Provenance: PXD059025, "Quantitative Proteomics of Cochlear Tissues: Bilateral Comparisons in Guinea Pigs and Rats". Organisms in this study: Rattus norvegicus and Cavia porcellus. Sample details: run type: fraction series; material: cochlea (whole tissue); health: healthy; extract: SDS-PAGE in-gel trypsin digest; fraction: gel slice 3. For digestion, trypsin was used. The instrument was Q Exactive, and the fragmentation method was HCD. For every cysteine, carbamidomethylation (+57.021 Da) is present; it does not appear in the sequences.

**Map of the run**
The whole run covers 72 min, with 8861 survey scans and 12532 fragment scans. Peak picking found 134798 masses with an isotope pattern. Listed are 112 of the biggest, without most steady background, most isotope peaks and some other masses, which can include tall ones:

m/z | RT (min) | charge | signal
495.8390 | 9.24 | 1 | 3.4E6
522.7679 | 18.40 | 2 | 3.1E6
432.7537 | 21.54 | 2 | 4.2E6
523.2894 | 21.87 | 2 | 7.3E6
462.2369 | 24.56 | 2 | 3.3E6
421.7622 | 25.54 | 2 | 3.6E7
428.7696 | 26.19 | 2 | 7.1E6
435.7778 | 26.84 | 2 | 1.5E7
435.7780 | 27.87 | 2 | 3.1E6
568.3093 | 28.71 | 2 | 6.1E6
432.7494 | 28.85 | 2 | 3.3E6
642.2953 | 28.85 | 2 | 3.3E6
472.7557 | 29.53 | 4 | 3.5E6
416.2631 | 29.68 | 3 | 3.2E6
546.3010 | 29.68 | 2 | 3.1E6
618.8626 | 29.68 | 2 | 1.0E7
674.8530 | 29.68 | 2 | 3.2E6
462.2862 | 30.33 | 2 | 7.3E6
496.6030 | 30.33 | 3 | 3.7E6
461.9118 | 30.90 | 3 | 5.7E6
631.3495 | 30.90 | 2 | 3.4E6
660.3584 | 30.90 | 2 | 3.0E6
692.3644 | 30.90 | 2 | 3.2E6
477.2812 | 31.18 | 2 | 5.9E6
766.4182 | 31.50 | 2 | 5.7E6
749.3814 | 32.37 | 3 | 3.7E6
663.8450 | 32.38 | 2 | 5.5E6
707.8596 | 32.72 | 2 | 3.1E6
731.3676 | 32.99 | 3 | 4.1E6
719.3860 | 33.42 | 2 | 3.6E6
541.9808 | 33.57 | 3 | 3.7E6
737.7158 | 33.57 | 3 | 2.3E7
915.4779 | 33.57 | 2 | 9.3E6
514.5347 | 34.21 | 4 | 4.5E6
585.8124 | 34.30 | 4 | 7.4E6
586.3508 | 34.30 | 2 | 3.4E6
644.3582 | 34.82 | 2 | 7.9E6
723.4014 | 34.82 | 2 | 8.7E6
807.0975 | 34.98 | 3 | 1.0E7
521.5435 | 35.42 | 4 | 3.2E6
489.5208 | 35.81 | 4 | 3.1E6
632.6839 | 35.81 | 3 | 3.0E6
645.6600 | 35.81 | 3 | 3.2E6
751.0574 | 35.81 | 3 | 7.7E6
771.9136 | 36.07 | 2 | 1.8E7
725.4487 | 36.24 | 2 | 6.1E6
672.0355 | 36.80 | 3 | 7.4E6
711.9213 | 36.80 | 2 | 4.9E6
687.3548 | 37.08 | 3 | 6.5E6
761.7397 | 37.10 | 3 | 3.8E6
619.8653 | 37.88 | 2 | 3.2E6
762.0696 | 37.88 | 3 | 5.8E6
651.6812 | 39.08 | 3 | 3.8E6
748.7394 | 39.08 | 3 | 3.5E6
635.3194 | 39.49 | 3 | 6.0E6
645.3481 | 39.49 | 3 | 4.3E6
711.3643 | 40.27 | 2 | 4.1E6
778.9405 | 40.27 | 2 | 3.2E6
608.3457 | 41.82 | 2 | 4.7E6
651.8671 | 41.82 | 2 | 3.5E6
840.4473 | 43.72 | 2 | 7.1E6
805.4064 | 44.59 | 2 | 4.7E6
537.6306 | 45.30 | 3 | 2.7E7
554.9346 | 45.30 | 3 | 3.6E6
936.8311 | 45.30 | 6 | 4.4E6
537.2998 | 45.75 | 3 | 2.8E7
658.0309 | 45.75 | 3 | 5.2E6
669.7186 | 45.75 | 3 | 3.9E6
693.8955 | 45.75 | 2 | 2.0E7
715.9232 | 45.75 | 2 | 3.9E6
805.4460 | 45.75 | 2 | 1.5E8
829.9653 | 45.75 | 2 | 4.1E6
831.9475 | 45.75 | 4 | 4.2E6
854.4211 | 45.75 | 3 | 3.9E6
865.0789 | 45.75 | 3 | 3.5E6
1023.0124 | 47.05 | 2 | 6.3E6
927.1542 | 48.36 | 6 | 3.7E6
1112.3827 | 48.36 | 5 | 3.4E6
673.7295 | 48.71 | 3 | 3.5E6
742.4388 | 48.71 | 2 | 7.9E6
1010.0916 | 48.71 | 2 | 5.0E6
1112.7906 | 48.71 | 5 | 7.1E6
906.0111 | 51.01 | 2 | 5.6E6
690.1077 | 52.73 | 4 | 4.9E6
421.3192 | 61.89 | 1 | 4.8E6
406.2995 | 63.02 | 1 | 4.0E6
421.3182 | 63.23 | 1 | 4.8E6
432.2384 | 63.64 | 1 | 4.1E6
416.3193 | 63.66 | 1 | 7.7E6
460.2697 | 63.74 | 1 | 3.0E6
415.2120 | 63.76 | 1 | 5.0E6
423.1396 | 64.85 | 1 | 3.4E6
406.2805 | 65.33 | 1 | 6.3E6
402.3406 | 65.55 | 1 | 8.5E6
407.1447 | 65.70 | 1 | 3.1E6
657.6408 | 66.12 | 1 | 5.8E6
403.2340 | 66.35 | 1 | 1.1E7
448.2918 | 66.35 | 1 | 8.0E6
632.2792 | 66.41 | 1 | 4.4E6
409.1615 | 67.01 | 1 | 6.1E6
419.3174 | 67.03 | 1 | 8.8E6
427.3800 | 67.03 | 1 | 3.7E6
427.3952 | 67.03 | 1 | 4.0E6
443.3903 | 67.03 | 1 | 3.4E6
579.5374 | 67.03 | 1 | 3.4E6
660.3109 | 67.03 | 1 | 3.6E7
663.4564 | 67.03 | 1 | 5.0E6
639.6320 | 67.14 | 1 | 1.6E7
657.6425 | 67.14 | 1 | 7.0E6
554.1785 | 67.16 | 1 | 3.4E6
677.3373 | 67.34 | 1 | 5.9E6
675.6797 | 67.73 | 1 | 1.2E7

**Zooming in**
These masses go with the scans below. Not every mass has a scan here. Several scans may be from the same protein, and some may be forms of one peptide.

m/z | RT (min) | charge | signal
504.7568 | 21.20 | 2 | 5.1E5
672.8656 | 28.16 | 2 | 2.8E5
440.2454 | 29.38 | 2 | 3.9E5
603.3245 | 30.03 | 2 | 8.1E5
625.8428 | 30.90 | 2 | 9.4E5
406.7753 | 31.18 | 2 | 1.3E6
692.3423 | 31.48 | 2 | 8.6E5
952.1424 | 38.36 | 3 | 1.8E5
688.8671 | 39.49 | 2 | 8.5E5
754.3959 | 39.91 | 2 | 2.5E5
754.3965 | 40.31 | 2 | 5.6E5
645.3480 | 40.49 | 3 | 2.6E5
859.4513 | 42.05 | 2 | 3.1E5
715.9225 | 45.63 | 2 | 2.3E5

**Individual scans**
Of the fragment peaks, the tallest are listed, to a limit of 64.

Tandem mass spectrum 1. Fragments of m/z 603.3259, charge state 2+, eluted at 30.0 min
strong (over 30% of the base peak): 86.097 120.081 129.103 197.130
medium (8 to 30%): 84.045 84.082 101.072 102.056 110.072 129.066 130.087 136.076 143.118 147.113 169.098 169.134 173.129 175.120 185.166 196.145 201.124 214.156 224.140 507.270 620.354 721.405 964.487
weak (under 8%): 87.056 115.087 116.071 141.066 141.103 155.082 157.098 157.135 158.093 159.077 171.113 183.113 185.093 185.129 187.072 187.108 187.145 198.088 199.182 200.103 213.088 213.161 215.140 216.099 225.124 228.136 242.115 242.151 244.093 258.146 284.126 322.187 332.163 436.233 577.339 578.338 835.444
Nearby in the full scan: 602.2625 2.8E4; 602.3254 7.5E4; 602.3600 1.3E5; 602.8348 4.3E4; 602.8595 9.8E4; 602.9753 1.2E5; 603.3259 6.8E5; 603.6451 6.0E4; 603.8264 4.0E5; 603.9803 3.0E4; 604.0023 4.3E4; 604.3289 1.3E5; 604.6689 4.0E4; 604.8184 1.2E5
Peptide: QIENTLANFR, almost certain, 99%
Fragment assignments: {"175.120": "y(1)", "322.187": "y(2)", "436.233": "y(3)", "507.270": "y(4)", "620.354": "y(5)", "721.405": "y(6)", "835.444": "y(7)", "964.487": "y(8)", "242.151": "b(2)", "158.093": "y(1)-NH3", "224.140": "b(2)-H2O", "225.124": "b(2)-NH3", "101.072": "a(1)", "214.156": "a(2)", "84.045": "imm(E-H2O)", "86.097": "imm(L/I)", "87.056": "imm(N)", "102.056": "imm(E)", "120.081": "imm(F)"}

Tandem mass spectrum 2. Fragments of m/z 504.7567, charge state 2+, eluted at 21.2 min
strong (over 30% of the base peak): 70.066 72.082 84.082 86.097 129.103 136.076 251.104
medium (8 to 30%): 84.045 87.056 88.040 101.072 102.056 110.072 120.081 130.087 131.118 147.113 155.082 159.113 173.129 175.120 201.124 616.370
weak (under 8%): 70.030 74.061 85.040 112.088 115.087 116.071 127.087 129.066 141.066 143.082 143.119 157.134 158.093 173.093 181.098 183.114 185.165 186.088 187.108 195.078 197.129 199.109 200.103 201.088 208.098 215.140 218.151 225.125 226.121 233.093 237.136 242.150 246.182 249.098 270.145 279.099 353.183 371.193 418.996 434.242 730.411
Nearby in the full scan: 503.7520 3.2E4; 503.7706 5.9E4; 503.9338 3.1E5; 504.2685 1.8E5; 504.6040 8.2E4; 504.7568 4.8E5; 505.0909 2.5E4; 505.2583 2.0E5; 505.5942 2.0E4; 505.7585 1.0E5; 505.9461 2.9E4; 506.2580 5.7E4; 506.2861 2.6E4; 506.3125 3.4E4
Peptide: DYNPTATVK, almost certain, 98%
Fragment assignments: {"147.113": "y(1)", "246.182": "y(2)", "616.370": "y(6)", "730.411": "y(7)", "279.099": "b(2)", "129.103": "y(1)-H2O", "130.087": "y(1)-NH3", "201.124": "y(4)-NH3²⁺", "88.040": "a(1)", "251.104": "a(2)", "270.145": "internal PTA", "371.193": "internal PTAT", "70.066": "imm(P)", "72.082": "imm(V)", "74.061": "imm(T)", "84.082": "imm(K-NH3)", "87.056": "imm(N)", "136.076": "imm(Y)"}

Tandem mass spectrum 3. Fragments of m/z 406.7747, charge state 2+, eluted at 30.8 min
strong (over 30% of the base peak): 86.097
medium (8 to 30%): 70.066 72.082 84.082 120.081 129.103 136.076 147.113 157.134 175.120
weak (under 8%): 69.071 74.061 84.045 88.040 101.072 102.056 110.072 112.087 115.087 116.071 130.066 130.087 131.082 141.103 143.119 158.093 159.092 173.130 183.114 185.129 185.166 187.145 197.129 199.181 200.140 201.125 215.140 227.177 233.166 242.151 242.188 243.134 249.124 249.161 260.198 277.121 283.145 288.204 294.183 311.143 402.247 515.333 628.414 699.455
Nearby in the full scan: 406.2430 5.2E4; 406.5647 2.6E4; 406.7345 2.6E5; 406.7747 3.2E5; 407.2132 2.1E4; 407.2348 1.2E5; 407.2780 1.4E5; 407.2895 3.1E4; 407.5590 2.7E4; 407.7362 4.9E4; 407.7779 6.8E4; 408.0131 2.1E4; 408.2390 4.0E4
Peptide: LALLQVR, more likely than not, 75% / something else, less likely, 25%
Fragment assignments: {"175.120": "y(1)", "402.247": "y(3)", "515.333": "y(4)", "628.414": "y(5)", "699.455": "y(6)", "185.129": "b(2)", "158.093": "y(1)-NH3", "157.134": "a(2)", "199.181": "internal LL-CO", "227.177": "internal LL", "242.151": "internal LQ", "72.082": "imm(V)", "84.045": "imm(Q-NH3)", "86.097": "imm(L/I)", "101.072": "imm(Q)", "112.087": "imm(R-NH3)"}

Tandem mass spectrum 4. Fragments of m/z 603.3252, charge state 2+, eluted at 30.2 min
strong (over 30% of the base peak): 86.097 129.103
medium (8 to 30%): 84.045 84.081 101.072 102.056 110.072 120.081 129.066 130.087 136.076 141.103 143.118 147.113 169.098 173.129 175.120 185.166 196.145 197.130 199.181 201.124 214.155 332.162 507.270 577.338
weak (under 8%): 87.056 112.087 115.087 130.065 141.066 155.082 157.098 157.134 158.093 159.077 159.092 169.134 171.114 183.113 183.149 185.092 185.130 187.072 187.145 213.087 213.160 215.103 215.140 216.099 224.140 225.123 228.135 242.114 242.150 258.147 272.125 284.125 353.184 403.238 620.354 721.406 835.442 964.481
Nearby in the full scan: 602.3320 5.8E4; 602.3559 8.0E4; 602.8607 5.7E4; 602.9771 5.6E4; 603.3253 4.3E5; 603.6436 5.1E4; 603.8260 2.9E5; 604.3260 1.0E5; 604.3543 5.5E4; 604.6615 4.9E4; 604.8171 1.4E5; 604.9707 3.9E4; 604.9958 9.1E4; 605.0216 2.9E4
The same precursor as scan 1 and at about the same time. The peaks in common include that scan's b(2), y(1), y(4), y(5), y(6), y(7) and y(8).
Peptide: QIENTLANFR, almost certain, 99%
Fragment assignments: {"175.120": "y(1)", "507.270": "y(4)", "620.354": "y(5)", "721.406": "y(6)", "835.442": "y(7)", "964.481": "y(8)", "242.150": "b(2)", "158.093": "y(1)-NH3", "224.140": "b(2)-H2O", "225.123": "b(2)-NH3", "353.184": "b(3)-H2O", "101.072": "a(1)", "214.155": "a(2)", "84.045": "imm(E-H2O)", "86.097": "imm(L/I)", "87.056": "imm(N)", "102.056": "imm(E)", "112.087": "imm(R-NH3)", "120.081": "imm(F)"}

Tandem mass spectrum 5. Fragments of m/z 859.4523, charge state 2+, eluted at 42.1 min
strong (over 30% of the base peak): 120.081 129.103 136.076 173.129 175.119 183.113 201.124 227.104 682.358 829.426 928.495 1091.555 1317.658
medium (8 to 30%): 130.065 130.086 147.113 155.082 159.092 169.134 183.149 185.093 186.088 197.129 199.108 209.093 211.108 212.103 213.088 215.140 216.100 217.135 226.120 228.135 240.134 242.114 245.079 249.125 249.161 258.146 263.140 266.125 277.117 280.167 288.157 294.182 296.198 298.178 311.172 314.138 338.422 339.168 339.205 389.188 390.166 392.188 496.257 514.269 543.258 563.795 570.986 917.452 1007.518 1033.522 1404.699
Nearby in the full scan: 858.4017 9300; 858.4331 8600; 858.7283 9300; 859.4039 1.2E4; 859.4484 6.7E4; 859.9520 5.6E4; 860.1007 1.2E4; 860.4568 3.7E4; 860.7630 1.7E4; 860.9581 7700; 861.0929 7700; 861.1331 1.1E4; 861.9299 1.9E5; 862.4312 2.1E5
Peptide: ISLSPEYVFSVSSFR, almost certain, 99%
Fragment assignments: {"175.119": "y(1)", "496.257": "y(4)", "682.358": "y(6)", "829.426": "y(7)", "928.495": "y(8)", "1091.555": "y(9)", "1317.658": "y(11)", "1404.699": "y(12)", "201.124": "b(2)", "392.188": "y(3)-NH3", "183.113": "b(2)-H2O", "296.198": "b(3)-H2O", "173.129": "a(2)", "185.093": "internal SP", "199.108": "internal PE-CO", "209.093": "internal PE-H2O", "227.104": "internal PE", "263.140": "internal YV", "280.167": "internal LSP-H2O", "288.157": "internal SLS", "298.178": "internal LSP", "314.138": "internal SPE", "390.166": "internal PEY", "120.081": "imm(F)", "136.076": "imm(Y)"}

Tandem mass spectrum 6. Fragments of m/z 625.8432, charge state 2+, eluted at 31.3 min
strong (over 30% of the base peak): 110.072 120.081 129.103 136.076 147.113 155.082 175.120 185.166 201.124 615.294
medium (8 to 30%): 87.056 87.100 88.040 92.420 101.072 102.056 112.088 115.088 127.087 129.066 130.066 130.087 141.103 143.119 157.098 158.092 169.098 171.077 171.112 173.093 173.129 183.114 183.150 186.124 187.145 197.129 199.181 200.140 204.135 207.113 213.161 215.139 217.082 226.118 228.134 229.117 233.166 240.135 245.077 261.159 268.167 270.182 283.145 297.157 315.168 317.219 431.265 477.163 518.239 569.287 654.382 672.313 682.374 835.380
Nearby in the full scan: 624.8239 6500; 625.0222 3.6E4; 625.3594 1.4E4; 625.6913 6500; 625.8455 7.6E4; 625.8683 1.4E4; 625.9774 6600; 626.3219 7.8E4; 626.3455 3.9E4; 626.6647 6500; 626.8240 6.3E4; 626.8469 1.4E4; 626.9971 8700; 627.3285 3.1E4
Peptide: LVDEYSLNLGK, almost certain, 99%
Fragment assignments: {"147.113": "y(1)", "204.135": "y(2)", "317.219": "y(3)", "431.265": "y(4)", "213.161": "b(2)", "129.103": "y(1)-H2O", "130.087": "y(1)-NH3", "186.124": "y(2)-H2O", "185.166": "a(2)", "297.157": "internal SLN-H2O", "315.168": "internal SLN", "87.056": "imm(N)", "88.040": "imm(D)", "102.056": "imm(E)", "136.076": "imm(Y)"}
Apparently also in the isolation window: GVLFYGPPGCGK/2 at m/z 626.32, with b(2) 157.098, b(3) 270.182, y(5) 518.239, y(6) 615.294, y(7) 672.313, y(8) 835.380

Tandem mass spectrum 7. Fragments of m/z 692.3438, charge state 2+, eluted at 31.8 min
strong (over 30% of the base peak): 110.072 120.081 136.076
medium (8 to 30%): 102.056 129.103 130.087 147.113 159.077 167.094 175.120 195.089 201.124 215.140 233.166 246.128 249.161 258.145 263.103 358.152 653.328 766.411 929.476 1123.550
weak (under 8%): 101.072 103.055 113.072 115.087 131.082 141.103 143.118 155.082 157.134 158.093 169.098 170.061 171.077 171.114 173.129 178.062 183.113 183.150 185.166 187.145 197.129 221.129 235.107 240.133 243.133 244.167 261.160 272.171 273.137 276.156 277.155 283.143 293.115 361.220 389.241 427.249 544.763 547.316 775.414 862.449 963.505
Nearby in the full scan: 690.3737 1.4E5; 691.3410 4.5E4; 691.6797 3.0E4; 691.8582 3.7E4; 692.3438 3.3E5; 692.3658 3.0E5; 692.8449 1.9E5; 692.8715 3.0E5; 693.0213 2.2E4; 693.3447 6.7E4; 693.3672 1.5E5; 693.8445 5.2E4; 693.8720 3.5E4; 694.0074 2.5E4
Peptide: GTFDTSDLSAIEK, almost certain, 99%
Fragment assignments: {"147.113": "y(1)", "276.156": "y(2)", "389.241": "y(3)", "547.316": "y(5)", "775.414": "y(7)", "862.449": "y(8)", "963.505": "y(9)", "159.077": "b(2)", "129.103": "y(1)-H2O", "130.087": "y(1)-NH3", "258.145": "y(2)-H2O", "131.082": "a(2)", "102.056": "imm(E)", "120.081": "imm(F)"}
Apparently also in the isolation window: FIGHYLYEVSR/2 at m/z 692.36, with y(1) 175.120, b(2) 261.160, y(3) 361.220, y(5) 653.328, y(6) 766.411, y(7) 929.476, y(9) 1123.550

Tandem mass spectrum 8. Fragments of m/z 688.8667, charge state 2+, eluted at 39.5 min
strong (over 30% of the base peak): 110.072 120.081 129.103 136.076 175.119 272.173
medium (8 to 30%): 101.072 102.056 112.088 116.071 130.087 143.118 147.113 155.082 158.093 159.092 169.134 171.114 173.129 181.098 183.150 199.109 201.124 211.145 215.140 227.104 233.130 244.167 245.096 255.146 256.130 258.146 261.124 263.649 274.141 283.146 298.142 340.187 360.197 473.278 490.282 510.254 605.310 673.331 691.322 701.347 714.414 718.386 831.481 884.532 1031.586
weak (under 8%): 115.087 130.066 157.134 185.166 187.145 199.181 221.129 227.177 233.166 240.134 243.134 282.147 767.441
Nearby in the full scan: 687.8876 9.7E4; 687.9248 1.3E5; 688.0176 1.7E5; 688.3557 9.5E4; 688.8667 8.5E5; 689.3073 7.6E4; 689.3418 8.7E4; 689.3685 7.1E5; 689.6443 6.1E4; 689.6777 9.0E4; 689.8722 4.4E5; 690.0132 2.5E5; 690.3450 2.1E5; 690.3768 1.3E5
Peptide: LSDETLLDIMAR, highly likely, 90%
Fragment assignments: {"175.119": "y(1)", "490.282": "y(4)", "605.310": "y(5)", "831.481": "y(7)", "201.124": "b(2)", "158.093": "y(1)-NH3", "298.142": "b(3)-H2O", "173.129": "a(2)", "102.056": "imm(E)", "112.088": "imm(R-NH3)"}

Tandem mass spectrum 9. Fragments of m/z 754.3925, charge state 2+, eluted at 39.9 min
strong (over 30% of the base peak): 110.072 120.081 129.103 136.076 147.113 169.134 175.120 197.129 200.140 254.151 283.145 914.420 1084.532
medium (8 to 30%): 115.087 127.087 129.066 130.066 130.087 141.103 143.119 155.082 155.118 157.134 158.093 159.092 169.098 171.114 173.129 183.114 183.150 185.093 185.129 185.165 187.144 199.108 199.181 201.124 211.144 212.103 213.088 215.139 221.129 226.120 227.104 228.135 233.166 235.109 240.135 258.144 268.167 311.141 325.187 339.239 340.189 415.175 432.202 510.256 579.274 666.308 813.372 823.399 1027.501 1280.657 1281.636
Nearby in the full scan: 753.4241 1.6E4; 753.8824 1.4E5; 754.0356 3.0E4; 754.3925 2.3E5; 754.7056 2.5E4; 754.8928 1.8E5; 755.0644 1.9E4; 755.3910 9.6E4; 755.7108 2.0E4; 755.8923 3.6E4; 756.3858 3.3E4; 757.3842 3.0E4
Peptide: NLPVGITFSFPCR, almost certain, 99%
Fragment assignments: {"175.120": "y(1)", "432.202": "y(3)", "579.274": "y(4)", "666.308": "y(5)", "813.372": "y(6)", "914.420": "y(7)", "1027.501": "y(8)", "1084.532": "y(9)", "1280.657": "y(11)", "228.135": "b(2)", "325.187": "b(3)", "158.093": "y(1)-NH3", "415.175": "y(3)-NH3", "200.140": "a(2)", "254.151": "internal PVG", "120.081": "imm(F)"}

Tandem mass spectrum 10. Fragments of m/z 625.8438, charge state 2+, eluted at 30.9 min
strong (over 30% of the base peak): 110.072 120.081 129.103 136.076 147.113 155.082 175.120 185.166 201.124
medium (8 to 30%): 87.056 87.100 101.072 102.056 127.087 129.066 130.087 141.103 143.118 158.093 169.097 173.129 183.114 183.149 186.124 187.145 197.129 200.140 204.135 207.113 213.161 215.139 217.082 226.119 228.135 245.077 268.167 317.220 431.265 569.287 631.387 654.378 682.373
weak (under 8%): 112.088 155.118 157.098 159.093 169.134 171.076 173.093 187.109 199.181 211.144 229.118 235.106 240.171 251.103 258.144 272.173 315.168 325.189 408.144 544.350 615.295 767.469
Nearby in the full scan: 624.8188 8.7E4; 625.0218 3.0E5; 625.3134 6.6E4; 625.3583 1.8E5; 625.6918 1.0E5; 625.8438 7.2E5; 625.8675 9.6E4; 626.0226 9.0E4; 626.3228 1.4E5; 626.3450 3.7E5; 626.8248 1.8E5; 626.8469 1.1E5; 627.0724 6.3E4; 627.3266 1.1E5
Same precursor as scan 6 and at about the same time. Recurring here: scan 6's b(2), y(1), y(2), y(3) and y(4).
Peptide: LVDEYSLNLGK, almost certain, 99%
Fragment assignments: {"147.113": "y(1)", "204.135": "y(2)", "317.220": "y(3)", "431.265": "y(4)", "544.350": "y(5)", "631.387": "y(6)", "569.287": "y(10)²⁺", "213.161": "b(2)", "129.103": "y(1)-H2O", "130.087": "y(1)-NH3", "186.124": "y(2)-H2O", "187.109": "y(2)-NH3", "185.166": "a(2)", "315.168": "internal SLN", "408.144": "internal DEY", "87.056": "imm(N)", "102.056": "imm(E)", "136.076": "imm(Y)"}

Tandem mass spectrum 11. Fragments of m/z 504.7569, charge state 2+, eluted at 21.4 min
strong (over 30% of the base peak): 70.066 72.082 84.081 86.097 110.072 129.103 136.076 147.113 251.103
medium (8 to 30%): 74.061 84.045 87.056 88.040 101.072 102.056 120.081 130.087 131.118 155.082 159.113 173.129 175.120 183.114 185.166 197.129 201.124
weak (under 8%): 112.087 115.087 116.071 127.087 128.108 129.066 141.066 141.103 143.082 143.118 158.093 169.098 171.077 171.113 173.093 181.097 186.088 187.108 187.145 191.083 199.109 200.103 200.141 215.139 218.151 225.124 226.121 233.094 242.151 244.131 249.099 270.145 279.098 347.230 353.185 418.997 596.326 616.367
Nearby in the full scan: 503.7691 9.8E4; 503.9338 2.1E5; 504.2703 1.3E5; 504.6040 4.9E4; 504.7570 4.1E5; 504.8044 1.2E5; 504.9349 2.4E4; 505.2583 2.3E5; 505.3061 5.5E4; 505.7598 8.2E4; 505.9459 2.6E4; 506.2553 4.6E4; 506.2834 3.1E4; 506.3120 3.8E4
The same precursor as scan 2 and at about the same time. The peaks in common include scan 2's b(2), y(1) and y(6).
Peptide: DYNPTATVK, highly likely, 95%
Fragment assignments: {"147.113": "y(1)", "347.230": "y(3)", "616.367": "y(6)", "279.098": "b(2)", "129.103": "y(1)-H2O", "130.087": "y(1)-NH3", "201.124": "y(4)-NH3²⁺", "88.040": "a(1)", "251.103": "a(2)", "270.145": "internal PTA", "70.066": "imm(P)", "72.082": "imm(V)", "74.061": "imm(T)", "84.081": "imm(K-NH3)", "87.056": "imm(N)", "136.076": "imm(Y)"}

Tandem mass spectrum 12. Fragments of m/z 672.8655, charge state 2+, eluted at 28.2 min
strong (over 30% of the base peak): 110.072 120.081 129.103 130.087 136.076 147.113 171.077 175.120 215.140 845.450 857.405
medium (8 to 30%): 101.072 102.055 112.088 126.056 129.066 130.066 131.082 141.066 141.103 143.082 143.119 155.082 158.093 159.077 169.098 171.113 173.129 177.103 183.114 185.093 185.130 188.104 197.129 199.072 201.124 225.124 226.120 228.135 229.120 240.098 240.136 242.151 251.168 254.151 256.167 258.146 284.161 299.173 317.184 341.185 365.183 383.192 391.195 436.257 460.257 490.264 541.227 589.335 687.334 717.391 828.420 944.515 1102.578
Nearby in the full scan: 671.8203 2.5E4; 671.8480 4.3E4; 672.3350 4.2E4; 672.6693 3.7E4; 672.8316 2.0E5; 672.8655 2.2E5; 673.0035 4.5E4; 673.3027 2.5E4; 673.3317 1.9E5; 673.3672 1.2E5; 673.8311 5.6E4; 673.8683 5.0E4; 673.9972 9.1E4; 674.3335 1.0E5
Peptide: ELGTVQQVVSER, almost certain, 99%
Fragment assignments: {"175.120": "y(1)", "391.195": "y(3)", "490.264": "y(4)", "589.335": "y(5)", "717.391": "y(6)", "845.450": "y(7)", "944.515": "y(8)", "158.093": "y(1)-NH3", "828.420": "y(7)-NH3", "225.124": "b(2)-H2O", "383.192": "b(4)-H2O", "102.055": "a(1)", "215.140": "a(2)", "240.136": "internal GTV-H2O", "258.146": "internal GTV", "101.072": "imm(Q)", "112.088": "imm(R-NH3)"}

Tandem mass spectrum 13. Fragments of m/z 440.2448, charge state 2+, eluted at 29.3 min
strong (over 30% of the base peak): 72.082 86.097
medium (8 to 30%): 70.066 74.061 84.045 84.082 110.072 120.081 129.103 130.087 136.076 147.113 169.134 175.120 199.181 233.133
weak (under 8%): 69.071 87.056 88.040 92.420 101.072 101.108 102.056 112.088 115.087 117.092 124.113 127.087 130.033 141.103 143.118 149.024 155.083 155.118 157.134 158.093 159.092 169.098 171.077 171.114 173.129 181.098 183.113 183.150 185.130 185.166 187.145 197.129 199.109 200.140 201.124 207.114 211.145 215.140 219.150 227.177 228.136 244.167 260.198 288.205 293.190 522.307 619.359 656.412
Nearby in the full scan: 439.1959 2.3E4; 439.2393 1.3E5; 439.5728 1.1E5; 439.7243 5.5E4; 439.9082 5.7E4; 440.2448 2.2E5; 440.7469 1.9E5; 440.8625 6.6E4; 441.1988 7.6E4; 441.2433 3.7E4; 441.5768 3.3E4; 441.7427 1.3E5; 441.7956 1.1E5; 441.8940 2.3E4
Peptide: M(ox)LPTFVR, less likely, 25% / something else, more likely than not, 75%
Fragment assignments: {"175.120": "y(1)", "522.307": "y(4)", "619.359": "y(5)", "158.093": "y(1)-NH3", "197.129": "b(2)-CH4SO", "233.133": "a(2)", "171.114": "internal PT-CO", "181.098": "internal PT-H2O", "183.150": "internal LP-CO", "199.109": "internal PT", "211.145": "internal LP", "70.066": "imm(P)", "72.082": "imm(V)", "74.061": "imm(T)", "86.097": "imm(L/I)", "112.088": "imm(R-NH3)", "120.081": "imm(F)"}

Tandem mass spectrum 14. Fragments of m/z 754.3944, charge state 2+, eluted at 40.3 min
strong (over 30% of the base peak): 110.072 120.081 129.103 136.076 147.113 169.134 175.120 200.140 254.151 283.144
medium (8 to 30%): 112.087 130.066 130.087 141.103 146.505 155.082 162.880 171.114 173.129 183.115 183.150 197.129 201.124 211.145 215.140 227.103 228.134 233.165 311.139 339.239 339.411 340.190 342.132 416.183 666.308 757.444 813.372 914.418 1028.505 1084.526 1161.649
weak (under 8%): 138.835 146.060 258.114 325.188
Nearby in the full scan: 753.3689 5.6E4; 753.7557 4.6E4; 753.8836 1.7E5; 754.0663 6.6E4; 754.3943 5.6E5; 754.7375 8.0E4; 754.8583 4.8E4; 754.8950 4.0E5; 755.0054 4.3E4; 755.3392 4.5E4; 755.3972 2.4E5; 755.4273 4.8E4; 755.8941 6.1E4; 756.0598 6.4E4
The same precursor as scan 9 and at about the same time. Recurring here: scan 9's b(2), b(3), y(1), y(5), y(6), y(7) and y(9).
Peptide: NLPVGITFSFPCR, almost certain, 99%
Fragment assignments: {"175.120": "y(1)", "666.308": "y(5)", "813.372": "y(6)", "914.418": "y(7)", "1084.526": "y(9)", "228.134": "b(2)", "325.188": "b(3)", "200.140": "a(2)", "254.151": "internal PVG", "112.087": "imm(R-NH3)", "120.081": "imm(F)"}

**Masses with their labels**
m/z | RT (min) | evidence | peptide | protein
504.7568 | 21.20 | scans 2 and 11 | DYNPTATVK | HK1
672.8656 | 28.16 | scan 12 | ELGTVQQVVSER | COL6A3
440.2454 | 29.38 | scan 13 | M(ox)LPTFVR (only a guess) | HK1 (or a close relative), if the peptide is right
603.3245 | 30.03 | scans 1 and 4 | QIENTLANFR | HK1
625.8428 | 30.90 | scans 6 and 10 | LVDEYSLNLGK | HK1
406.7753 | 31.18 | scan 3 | LALLQVR (uncertain) | HK1 (or a close relative), if the peptide is right
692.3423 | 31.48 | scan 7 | GTFDTSDLSAIEK | HK1
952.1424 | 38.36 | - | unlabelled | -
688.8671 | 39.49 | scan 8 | LSDETLLDIMAR | HK1
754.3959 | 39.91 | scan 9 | NLPVGITFSFPCR | HK1
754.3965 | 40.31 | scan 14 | NLPVGITFSFPCR | HK1
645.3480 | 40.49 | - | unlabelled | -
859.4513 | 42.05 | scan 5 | ISLSPEYVFSVSSFR | COL6A3
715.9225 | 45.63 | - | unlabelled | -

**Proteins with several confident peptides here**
- Scans 1, 2, 4, 6, 7, 8, 9, 10, 11 and 14: 6 peptides of hexokinase (HK1, A0A286Y453). These scans cover residues 31-42, 54-62, 147-159, 332-344, 469-478 and 728-738 of its 917 residues. Scans 3 and 13 may belong here too.
- Scans 5 and 12: 2 peptides of Collagen type VI alpha 3 chain (COL6A3, A0A286XZP1). These scans cover residues 556-567 and 743-757 of its 2507 residues.